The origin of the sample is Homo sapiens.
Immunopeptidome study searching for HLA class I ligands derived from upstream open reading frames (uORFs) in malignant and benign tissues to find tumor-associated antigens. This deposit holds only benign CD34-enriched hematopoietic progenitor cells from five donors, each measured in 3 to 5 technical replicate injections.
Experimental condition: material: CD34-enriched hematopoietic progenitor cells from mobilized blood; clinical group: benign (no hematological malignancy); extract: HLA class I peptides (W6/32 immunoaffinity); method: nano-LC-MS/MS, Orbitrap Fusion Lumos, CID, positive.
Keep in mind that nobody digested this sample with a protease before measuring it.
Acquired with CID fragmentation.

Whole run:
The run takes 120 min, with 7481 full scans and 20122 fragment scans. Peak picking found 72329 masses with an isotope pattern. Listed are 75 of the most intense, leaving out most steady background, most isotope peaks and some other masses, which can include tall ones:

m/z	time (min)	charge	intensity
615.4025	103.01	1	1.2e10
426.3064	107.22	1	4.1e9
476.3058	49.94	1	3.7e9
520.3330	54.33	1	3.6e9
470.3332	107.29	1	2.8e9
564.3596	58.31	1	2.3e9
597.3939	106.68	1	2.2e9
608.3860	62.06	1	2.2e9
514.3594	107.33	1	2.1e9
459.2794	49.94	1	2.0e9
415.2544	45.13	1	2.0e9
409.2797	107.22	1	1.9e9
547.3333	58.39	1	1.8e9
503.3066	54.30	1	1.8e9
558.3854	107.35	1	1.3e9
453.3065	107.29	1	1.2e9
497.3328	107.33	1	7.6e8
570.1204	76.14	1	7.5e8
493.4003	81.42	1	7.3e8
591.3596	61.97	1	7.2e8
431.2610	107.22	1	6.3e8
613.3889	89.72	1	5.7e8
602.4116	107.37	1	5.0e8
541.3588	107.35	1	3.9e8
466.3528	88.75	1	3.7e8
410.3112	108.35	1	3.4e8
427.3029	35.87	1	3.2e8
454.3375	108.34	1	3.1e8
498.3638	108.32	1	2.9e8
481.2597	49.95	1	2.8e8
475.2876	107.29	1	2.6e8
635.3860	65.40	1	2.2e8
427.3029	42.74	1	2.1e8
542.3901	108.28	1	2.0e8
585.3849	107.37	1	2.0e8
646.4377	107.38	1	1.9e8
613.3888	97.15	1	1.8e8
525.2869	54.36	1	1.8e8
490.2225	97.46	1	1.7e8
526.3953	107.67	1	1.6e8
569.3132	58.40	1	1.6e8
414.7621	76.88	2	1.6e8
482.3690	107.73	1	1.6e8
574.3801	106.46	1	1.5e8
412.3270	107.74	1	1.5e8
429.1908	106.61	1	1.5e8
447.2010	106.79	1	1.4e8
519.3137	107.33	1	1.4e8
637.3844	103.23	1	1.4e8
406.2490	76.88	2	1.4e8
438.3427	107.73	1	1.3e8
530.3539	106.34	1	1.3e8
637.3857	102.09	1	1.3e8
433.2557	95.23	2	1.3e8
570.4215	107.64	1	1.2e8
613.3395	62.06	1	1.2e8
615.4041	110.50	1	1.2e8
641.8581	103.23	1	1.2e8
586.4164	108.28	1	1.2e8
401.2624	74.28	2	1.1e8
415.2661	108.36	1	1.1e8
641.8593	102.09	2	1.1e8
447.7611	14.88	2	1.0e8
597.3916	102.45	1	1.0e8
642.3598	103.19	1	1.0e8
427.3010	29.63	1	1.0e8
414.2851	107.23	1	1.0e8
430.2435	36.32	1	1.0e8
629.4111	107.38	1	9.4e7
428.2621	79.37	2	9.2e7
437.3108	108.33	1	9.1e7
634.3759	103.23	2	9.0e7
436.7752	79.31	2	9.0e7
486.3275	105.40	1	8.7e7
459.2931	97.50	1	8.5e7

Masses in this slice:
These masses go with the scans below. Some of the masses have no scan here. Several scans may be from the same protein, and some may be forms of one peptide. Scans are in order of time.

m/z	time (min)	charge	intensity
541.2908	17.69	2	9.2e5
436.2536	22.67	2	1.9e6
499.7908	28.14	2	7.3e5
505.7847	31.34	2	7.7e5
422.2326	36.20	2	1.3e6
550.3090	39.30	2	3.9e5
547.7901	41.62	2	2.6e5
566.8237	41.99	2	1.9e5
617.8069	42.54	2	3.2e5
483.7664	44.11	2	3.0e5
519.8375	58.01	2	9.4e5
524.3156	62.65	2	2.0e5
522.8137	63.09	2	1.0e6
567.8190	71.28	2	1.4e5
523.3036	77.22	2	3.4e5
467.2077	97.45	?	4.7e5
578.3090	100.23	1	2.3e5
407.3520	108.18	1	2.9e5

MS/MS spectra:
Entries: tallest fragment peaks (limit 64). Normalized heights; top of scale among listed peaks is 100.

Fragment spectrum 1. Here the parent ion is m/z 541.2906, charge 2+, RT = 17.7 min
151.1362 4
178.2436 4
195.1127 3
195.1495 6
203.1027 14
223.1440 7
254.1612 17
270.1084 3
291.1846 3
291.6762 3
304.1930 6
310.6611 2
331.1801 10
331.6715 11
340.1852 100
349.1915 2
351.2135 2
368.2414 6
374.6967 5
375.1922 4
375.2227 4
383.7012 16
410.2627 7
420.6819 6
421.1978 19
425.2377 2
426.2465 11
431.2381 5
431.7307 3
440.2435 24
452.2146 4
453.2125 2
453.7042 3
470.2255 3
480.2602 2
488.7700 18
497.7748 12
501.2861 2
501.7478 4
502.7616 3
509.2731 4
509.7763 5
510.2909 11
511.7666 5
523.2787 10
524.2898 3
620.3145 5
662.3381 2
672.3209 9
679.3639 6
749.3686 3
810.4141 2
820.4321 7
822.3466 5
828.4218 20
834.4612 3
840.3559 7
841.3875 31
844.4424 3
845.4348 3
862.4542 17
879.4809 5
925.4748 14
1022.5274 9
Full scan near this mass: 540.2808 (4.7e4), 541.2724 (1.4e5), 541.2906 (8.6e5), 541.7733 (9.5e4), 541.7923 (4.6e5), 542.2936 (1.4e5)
Suggested sequence: RPRPGDSLPS
Probability: 99%
Protein: Disintegrin and metalloproteinase domain-containing protein 8 (ADAM8, P78325)
Fragment ions: 203.10: y2, 254.16: b2, 270.11: int(PGD), 331.18: b6-H2O++, 331.67: b6-NH3++, 340.19: b6++, 351.21: int(PRP), 374.70: b7-H2O++, 375.19: b7-NH3++, 383.70: b7++, 410.26: b3, 431.24: b8-H2O++, 431.73: b8-NH3++, 440.24: b8++, 470.23: int(PGDSL), 480.26: b9-NH3++, 488.77: b9++, 662.34: b6-NH3, 672.32: y7, 679.36: b6, 749.37: b7-NH3, 810.41: y8-H2O, 828.42: y8, 862.45: b8-NH3, 879.48: b8, 925.47: y9

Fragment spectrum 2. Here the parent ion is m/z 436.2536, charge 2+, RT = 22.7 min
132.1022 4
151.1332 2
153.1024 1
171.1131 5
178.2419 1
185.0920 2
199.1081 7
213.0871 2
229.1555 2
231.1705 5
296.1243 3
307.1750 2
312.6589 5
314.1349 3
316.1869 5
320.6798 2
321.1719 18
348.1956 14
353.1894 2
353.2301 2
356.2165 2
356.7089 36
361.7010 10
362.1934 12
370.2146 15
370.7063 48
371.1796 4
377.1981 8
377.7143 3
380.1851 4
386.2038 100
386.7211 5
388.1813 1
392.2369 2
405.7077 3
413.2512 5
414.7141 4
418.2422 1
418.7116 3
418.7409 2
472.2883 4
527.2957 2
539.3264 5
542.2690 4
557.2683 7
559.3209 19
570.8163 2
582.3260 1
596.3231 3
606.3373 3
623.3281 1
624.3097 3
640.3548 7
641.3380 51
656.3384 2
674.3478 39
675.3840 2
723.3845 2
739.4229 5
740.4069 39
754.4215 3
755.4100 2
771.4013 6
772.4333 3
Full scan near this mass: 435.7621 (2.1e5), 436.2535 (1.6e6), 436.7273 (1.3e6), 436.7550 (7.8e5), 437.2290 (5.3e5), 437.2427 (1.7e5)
Suggested sequence: VPRSSNVL
Probability: 99%
Protein: V-type proton ATPase subunit C 1 (ATP6V1C1, P21283)
Fragment ions: 132.10: y1, 231.17: y2, 312.66: b6-NH3++, 321.17: b6++, 353.23: b3, 361.70: b7-H2O++, 362.19: b7-NH3++, 370.71: b7++, 377.71: y7-H2O++, 386.72: y7++, 388.18: int(SSNV), 527.30: b5, 542.27: int(PRSSN), 623.33: b6-H2O, 624.31: b6-NH3, 641.34: b6, 675.38: y6, 723.38: b7-NH3, 740.41: b7, 754.42: y7-H2O, 755.41: y7-NH3, 772.43: y7
Likely also present: TPDSRPSL, charge 2, m/z 436.73; its peaks: 199.11: b2, 314.13: b3, 316.19: y3, 472.29: y4, 557.27: b5, 559.32: y5, 674.35: y6, 771.40: y7

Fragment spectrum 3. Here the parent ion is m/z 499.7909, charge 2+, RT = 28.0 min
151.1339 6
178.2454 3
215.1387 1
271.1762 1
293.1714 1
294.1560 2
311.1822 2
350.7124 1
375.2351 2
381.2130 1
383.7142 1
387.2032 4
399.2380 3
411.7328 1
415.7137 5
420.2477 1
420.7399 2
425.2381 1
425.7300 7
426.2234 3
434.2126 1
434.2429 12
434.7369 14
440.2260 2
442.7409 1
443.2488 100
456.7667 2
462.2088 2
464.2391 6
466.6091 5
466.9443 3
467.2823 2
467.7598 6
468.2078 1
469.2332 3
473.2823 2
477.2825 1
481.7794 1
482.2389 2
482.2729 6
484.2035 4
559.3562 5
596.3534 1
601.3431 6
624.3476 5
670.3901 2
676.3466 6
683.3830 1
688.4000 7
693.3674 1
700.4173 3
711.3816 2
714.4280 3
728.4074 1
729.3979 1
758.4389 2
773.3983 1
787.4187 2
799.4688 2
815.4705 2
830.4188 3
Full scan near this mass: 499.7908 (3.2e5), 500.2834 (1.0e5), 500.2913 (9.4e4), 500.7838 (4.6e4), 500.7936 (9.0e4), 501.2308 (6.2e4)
Suggested sequence: GPREALSRL
Probability: 99%
Protein: Zinc finger protein 165 (ZNF165, P49910) (or a close relative)
Fragment ions: 271.18: y2-NH3, 293.17: b3-H2O, 294.16: b3-NH3, 311.18: b3, 375.24: y3, 425.24: b8-H2O++, 425.73: b8-NH3++, 434.24: b8++, 440.23: b4, 559.36: y5, 596.35: a6, 624.35: b6, 670.39: y6-H2O, 683.38: a7, 688.40: y6, 693.37: b7-H2O, 711.38: b7

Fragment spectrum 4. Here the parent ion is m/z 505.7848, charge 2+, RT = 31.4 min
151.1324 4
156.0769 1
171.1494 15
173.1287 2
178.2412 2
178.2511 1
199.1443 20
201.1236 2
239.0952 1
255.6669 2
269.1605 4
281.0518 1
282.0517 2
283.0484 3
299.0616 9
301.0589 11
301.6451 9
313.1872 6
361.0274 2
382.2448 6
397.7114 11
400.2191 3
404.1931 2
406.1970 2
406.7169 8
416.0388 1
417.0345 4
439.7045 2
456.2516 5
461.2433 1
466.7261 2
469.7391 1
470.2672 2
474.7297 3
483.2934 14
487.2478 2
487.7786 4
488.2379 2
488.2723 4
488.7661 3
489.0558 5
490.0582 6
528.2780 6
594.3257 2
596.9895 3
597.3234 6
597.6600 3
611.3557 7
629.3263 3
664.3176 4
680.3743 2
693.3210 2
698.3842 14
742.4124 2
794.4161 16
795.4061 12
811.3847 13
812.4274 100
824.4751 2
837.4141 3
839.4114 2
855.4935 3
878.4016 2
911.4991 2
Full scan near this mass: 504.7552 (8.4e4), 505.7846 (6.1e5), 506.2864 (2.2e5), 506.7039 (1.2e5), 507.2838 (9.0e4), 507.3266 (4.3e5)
Suggested sequence: VVNSQTLLH
Probability: 99%
Protein: AT-rich interactive domain-containing protein 2 (ARID2, Q68CP9)
Fragment ions: 156.08: y1, 171.15: a2, 199.14: b2, 269.16: y2, 313.19: b3, 382.24: y3, 397.71: y7-H2O++, 400.22: b4, 406.72: y7++, 456.25: y8++, 483.29: y4, 528.28: b5, 594.33: y5-NH3, 611.36: y5, 629.33: b6, 680.37: y6-H2O, 698.38: y6, 742.41: b7, 794.42: y7-H2O, 795.41: y7-NH3, 812.43: y7, 855.49: b8, 911.50: y8

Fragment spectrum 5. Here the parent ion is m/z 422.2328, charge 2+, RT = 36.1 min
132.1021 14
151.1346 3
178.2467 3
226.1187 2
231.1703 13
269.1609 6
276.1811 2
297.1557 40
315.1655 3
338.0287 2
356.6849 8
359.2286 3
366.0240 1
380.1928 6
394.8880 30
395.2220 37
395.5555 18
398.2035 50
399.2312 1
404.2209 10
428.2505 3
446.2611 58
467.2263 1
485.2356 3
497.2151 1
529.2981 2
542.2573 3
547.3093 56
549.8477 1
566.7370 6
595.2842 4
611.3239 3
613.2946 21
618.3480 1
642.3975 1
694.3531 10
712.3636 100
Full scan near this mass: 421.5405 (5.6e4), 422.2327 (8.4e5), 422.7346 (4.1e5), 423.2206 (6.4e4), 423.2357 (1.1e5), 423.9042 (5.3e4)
Suggested sequence: GPAATSGAVL
Probability: 99%
Protein: 26S proteasome non-ATPase regulatory subunit 8 (PSMD8, P48556)
Fragment ions: 132.10: y1, 226.12: b3, 231.17: y2, 269.16: a4, 297.16: b4, 315.17: int(SGAV), 359.23: y4, 380.19: b5-H2O, 398.20: b5, 428.25: y5-H2O, 446.26: y5, 467.23: b6-H2O, 485.24: b6, 529.30: y6-H2O, 542.26: b7, 547.31: y6, 595.28: b8-H2O, 613.29: b8, 618.35: y7, 694.35: b9-H2O, 712.36: b9

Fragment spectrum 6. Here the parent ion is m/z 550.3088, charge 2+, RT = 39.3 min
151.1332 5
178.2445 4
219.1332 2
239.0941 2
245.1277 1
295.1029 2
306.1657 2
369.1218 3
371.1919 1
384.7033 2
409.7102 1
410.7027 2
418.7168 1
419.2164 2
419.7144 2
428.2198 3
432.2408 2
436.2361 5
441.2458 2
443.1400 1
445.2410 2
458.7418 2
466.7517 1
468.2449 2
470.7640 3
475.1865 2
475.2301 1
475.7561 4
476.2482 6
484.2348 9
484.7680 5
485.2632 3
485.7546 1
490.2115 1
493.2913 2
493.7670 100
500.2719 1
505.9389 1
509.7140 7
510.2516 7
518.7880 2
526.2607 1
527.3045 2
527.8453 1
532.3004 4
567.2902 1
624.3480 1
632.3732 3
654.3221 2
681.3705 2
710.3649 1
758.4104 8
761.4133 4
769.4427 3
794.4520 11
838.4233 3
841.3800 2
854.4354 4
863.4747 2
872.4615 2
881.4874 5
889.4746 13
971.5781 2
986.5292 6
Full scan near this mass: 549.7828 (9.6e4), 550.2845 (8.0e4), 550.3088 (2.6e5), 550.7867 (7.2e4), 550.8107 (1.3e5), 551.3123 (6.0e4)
Suggested sequence: IPQERGLSSL
Probability: 99%
Protein: Vitamin K-dependent gamma-carboxylase (GGCX, P38435)
Fragment ions: 219.13: y2, 306.17: y3, 432.24: b8-H2O++, 436.24: y8-H2O++, 441.25: b8++, 445.24: y8++, 468.24: b4, 475.76: b9-H2O++, 476.25: b9-NH3++, 484.77: b9++, 493.77: y9++, 624.35: b5, 632.37: y6, 681.37: b6, 761.41: y7, 794.45: b7, 863.47: b8-H2O, 881.49: b8, 889.47: y8, 986.53: y9

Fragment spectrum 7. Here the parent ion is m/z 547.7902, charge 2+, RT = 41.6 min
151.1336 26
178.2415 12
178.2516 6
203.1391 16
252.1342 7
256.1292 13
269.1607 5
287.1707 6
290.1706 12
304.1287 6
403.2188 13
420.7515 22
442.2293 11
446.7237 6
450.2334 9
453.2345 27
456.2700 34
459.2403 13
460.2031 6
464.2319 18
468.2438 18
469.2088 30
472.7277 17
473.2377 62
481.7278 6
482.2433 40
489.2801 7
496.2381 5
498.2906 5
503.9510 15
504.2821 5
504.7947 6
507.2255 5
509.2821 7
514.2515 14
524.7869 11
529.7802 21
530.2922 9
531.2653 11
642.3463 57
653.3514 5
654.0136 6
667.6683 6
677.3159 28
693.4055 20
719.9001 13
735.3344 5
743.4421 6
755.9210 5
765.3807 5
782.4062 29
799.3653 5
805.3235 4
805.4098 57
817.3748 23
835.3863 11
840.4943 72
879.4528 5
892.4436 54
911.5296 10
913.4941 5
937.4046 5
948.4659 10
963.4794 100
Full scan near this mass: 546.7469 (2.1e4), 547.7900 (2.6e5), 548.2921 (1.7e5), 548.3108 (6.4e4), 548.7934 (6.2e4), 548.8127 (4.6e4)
Suggested sequence: KPSESIYSAL
Probability: 99%
Protein: Serine protease FAM111B (FAM111B, Q6SJ93)
Fragment ions: 203.14: y2, 256.13: b5-H2O++, 290.17: y3, 442.23: b4, 446.72: b8++, 453.23: y4, 473.24: b9-H2O++, 482.24: b9++, 514.25: int(PSESI), 642.35: b6, 653.35: y6, 677.32: int(PSESIY), 805.41: b7, 892.44: b8, 948.47: y9-H2O, 963.48: b9

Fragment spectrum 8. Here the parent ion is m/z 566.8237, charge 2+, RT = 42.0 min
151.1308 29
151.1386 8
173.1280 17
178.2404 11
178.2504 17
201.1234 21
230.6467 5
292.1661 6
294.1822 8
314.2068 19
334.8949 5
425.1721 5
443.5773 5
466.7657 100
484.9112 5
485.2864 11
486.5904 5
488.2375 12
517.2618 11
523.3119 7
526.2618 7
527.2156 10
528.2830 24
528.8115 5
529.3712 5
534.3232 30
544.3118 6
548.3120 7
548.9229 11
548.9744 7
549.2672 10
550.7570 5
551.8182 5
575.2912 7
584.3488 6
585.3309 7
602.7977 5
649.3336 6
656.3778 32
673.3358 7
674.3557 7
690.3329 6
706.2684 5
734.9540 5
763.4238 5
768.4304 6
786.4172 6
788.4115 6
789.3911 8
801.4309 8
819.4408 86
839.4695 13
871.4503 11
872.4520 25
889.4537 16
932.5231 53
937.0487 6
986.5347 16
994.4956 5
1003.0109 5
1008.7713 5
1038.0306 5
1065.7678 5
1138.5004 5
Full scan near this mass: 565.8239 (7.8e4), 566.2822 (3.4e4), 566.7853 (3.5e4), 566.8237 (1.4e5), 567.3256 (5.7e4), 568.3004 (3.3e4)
Suggested sequence: SLLYKYAFK
Probability: 99%
Protein: Fanconi anemia group D2 protein (FANCD2, Q9BXW9)
Fragment ions: 173.13: a2, 201.12: b2, 292.17: int(YK), 294.18: y2, 314.21: b3, 466.77: y7++, 523.31: y8++, 528.28: y4, 656.38: y5, 768.43: b6, 819.44: y6, 839.47: b7, 932.52: y7, 986.53: b8

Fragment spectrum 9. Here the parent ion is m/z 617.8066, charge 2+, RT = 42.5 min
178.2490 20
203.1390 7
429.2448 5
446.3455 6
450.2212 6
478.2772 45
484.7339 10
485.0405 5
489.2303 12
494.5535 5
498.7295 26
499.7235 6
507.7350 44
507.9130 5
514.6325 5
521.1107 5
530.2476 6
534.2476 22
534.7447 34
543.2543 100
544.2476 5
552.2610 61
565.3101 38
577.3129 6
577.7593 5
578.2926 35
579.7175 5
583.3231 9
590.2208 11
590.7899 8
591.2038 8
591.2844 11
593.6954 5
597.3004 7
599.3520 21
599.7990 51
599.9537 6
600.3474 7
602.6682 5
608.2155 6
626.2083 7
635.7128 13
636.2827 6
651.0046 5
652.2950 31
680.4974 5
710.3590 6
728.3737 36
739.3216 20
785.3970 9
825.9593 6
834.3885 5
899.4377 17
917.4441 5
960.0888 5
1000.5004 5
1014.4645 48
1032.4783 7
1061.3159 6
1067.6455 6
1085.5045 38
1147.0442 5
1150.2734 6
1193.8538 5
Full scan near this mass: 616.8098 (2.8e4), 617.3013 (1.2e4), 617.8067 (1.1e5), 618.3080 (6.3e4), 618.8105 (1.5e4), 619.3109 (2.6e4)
Suggested sequence: EPRISYGNDAL
Probability: 99%
Protein: Amyloid-beta precursor protein (APP, P05067)
Fragment ions: 203.14: y2, 450.22: b8-H2O++, 478.28: b4-H2O, 489.23: y5, 507.74: b9-H2O++, 543.25: b10-H2O++, 552.26: b10++, 565.31: b5-H2O, 583.32: b5, 652.30: y6, 728.37: b6-H2O, 739.32: y7, 785.40: b7-H2O, 834.39: y8-H2O, 899.44: b8-H2O, 917.44: b8, 1014.46: b9-H2O, 1032.48: b9, 1085.50: b10-H2O

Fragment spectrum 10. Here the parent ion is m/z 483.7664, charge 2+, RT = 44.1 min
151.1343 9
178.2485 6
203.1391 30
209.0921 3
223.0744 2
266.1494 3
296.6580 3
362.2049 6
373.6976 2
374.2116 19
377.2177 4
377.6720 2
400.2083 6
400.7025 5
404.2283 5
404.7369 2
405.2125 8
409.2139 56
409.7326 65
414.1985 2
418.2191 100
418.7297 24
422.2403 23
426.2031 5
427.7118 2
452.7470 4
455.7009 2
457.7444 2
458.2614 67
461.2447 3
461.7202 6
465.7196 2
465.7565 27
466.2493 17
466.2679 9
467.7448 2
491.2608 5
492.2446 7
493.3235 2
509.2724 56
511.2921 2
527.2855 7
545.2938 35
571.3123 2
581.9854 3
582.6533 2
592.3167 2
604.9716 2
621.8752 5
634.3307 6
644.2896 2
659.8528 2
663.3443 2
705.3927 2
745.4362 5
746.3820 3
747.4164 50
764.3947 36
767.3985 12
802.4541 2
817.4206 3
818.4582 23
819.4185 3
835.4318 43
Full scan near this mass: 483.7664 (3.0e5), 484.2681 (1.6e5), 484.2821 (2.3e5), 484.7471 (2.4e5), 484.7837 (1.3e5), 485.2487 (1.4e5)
Suggested sequence: QPPVSPGTAL
Probability: 99%
Protein: High mobility group protein HMG-I/HMG-Y (HMGA1, P17096)
Fragment ions: 203.14: y2, 209.09: b2-NH3, 404.23: b4-H2O, 405.21: b4-NH3, 422.24: b4, 458.26: y5, 491.26: b5-H2O, 492.24: b5-NH3, 509.27: b5, 527.29: y6-H2O, 545.29: y6, 663.34: b7, 746.38: b8-H2O, 764.39: b8, 817.42: b9-H2O, 835.43: b9

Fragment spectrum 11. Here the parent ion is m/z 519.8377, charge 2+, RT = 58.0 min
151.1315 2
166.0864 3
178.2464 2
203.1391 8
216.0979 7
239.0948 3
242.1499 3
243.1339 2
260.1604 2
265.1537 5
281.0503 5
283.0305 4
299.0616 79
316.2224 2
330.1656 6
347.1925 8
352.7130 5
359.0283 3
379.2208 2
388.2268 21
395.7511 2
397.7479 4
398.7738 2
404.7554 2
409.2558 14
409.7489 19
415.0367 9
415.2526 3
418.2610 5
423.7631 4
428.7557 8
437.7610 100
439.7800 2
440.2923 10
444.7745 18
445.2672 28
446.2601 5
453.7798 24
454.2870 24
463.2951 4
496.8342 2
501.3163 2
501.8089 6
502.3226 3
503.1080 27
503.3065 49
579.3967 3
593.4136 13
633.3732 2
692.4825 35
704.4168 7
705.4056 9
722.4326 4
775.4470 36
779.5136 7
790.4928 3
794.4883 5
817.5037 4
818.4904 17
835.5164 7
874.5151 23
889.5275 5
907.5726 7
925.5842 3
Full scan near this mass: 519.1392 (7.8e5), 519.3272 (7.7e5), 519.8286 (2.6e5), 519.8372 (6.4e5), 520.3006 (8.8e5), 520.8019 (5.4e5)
Suggested sequence: IPRLIVSQL
Probability: 99%
Protein: Fanconi anemia group D2 protein (FANCD2, Q9BXW9)
Fragment ions: 242.15: y2-H2O, 243.13: y2-NH3, 260.16: y2, 330.17: y3-NH3, 347.19: y3, 446.26: y4, 454.29: b8++, 463.30: y8++, 593.41: b5, 692.48: b6, 779.51: b7, 907.57: b8, 925.58: y8

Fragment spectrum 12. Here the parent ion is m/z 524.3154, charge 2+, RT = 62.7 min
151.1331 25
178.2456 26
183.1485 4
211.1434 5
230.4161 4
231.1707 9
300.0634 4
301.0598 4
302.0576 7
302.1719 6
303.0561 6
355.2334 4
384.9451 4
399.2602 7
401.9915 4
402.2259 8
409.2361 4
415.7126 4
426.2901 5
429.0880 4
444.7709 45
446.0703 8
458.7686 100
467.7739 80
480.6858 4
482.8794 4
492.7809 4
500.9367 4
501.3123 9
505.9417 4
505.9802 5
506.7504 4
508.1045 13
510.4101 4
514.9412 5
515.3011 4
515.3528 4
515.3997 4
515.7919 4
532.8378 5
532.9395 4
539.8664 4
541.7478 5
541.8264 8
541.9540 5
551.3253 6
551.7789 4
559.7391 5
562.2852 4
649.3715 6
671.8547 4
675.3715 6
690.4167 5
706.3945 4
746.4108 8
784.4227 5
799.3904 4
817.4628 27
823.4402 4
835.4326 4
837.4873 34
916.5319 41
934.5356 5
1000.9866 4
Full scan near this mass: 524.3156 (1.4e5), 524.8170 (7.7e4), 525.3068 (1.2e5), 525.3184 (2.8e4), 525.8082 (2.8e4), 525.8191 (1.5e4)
Suggested sequence: LPFKYPAVL
Probability: 99%
Protein: RWD domain-containing protein 2B (RWDD2B, P57060)
Fragment ions: 183.15: a2, 211.14: b2, 231.17: y2, 399.26: y4, 409.24: b7++, 458.77: b8++, 467.77: y8++, 649.37: b5, 690.42: y6, 817.46: b7, 837.49: y7, 916.53: b8, 934.54: y8

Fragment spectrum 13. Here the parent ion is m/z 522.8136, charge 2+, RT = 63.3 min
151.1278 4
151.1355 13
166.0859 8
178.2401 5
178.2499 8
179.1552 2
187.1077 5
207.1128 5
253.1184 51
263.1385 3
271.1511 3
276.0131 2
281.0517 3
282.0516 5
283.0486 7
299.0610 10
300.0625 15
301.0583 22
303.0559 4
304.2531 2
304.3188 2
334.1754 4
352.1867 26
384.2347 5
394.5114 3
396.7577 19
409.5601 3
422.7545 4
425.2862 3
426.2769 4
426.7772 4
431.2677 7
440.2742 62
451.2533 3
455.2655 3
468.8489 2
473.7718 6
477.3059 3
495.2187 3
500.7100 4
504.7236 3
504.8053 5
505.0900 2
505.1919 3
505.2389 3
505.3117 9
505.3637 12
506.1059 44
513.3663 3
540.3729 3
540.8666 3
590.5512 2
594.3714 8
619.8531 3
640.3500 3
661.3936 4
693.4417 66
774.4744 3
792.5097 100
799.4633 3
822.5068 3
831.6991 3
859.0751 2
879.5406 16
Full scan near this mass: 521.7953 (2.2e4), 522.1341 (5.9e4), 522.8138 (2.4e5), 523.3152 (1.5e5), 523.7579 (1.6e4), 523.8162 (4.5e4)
Suggested sequence: NRLPLVVSF
Probability: 99%
Protein: Ragulator complex protein LAMTOR3 (LAMTOR3, Q9UHA4)
Fragment ions: 166.09: y1, 187.11: int(VS), 253.12: y2, 271.15: b2, 334.18: y3-H2O, 352.19: y3, 384.23: b3, 396.76: b7++, 431.27: b8-H2O++, 440.27: b8++, 451.25: y4, 594.37: b5, 661.39: y6, 693.44: b6, 774.47: y7, 792.51: b7, 879.54: b8

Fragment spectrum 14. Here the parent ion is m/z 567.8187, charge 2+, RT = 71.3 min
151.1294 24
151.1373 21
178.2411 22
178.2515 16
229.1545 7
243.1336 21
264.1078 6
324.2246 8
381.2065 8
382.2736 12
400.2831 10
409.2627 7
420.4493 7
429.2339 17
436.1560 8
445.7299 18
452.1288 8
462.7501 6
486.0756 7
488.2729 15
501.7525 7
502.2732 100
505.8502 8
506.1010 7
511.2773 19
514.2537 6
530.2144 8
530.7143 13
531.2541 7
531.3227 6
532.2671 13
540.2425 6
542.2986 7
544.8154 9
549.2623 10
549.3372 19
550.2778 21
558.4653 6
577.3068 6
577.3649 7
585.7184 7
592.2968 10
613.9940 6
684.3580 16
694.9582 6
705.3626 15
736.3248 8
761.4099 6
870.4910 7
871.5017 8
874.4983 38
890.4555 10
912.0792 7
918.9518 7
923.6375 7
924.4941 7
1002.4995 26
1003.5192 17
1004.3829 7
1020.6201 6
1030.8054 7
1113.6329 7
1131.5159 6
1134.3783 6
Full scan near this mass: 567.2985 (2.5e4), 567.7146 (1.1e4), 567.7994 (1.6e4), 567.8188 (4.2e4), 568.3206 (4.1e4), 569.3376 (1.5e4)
Suggested sequence: LPWLHNIEL
Probability: 99%
Protein: Protein furry homolog (FRY, Q5TBA9)
Fragment ions: 243.13: y2-H2O, 381.21: b6++, 429.23: b7-NH3++, 462.75: y7++, 488.27: y4, 502.27: b8++, 511.28: y8++, 761.41: b6, 874.50: b7, 924.49: y7
Likely also present: APYPLYPAEL, charge 2, m/z 567.30; its peaks: 542.30: b5, 592.30: y5, 705.36: b6, 1002.50: b9

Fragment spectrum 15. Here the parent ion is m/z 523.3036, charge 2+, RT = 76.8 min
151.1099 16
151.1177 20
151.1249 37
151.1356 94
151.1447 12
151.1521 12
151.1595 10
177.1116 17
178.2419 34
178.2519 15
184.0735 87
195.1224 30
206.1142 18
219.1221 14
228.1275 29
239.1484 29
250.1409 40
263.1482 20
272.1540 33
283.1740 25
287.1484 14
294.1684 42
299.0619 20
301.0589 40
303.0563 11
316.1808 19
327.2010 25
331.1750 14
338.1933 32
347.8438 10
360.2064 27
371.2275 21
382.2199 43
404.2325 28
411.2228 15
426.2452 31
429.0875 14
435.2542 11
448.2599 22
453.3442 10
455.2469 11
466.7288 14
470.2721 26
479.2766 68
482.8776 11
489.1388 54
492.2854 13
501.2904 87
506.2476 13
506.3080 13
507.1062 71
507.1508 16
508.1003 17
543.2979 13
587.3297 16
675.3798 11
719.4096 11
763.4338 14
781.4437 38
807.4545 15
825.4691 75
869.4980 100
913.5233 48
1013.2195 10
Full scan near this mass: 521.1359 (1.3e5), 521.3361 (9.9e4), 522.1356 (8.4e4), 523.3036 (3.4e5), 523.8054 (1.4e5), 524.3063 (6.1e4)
Suggested sequence: none found

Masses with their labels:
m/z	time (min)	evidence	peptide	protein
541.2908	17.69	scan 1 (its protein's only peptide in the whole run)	RPRPGDSLPS	ADAM8 (rests on one peptide)
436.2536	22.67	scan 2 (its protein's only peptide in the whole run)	VPRSSNVL	ATP6V1C1 (rests on one peptide)
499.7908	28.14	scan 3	GPREALSRL	ZNF165 (or a close relative)
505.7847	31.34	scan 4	VVNSQTLLH	ARID2
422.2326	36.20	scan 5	GPAATSGAVL	PSMD8
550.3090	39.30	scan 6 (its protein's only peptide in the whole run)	IPQERGLSSL	GGCX (rests on one peptide)
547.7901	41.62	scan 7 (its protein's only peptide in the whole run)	KPSESIYSAL	FAM111B (rests on one peptide)
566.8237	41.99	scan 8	SLLYKYAFK	FANCD2
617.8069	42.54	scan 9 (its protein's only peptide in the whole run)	EPRISYGNDAL	APP (rests on one peptide)
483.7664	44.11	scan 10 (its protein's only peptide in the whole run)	QPPVSPGTAL	HMGA1 (rests on one peptide)
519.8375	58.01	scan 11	IPRLIVSQL	FANCD2
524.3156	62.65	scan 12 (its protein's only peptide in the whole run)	LPFKYPAVL	RWDD2B (rests on one peptide)
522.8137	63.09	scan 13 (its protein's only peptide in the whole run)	NRLPLVVSF	LAMTOR3 (rests on one peptide)
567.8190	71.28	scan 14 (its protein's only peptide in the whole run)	LPWLHNIEL	FRY (rests on one peptide)
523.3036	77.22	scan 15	unknown	-
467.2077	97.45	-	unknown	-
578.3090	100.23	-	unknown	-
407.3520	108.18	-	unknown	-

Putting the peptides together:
- Scans 8 and 11: 2 peptides of Fanconi anemia group D2 protein (FANCD2, Q9BXW9). These scans cover residues 172-180 and 455-463 of its 1451 residues.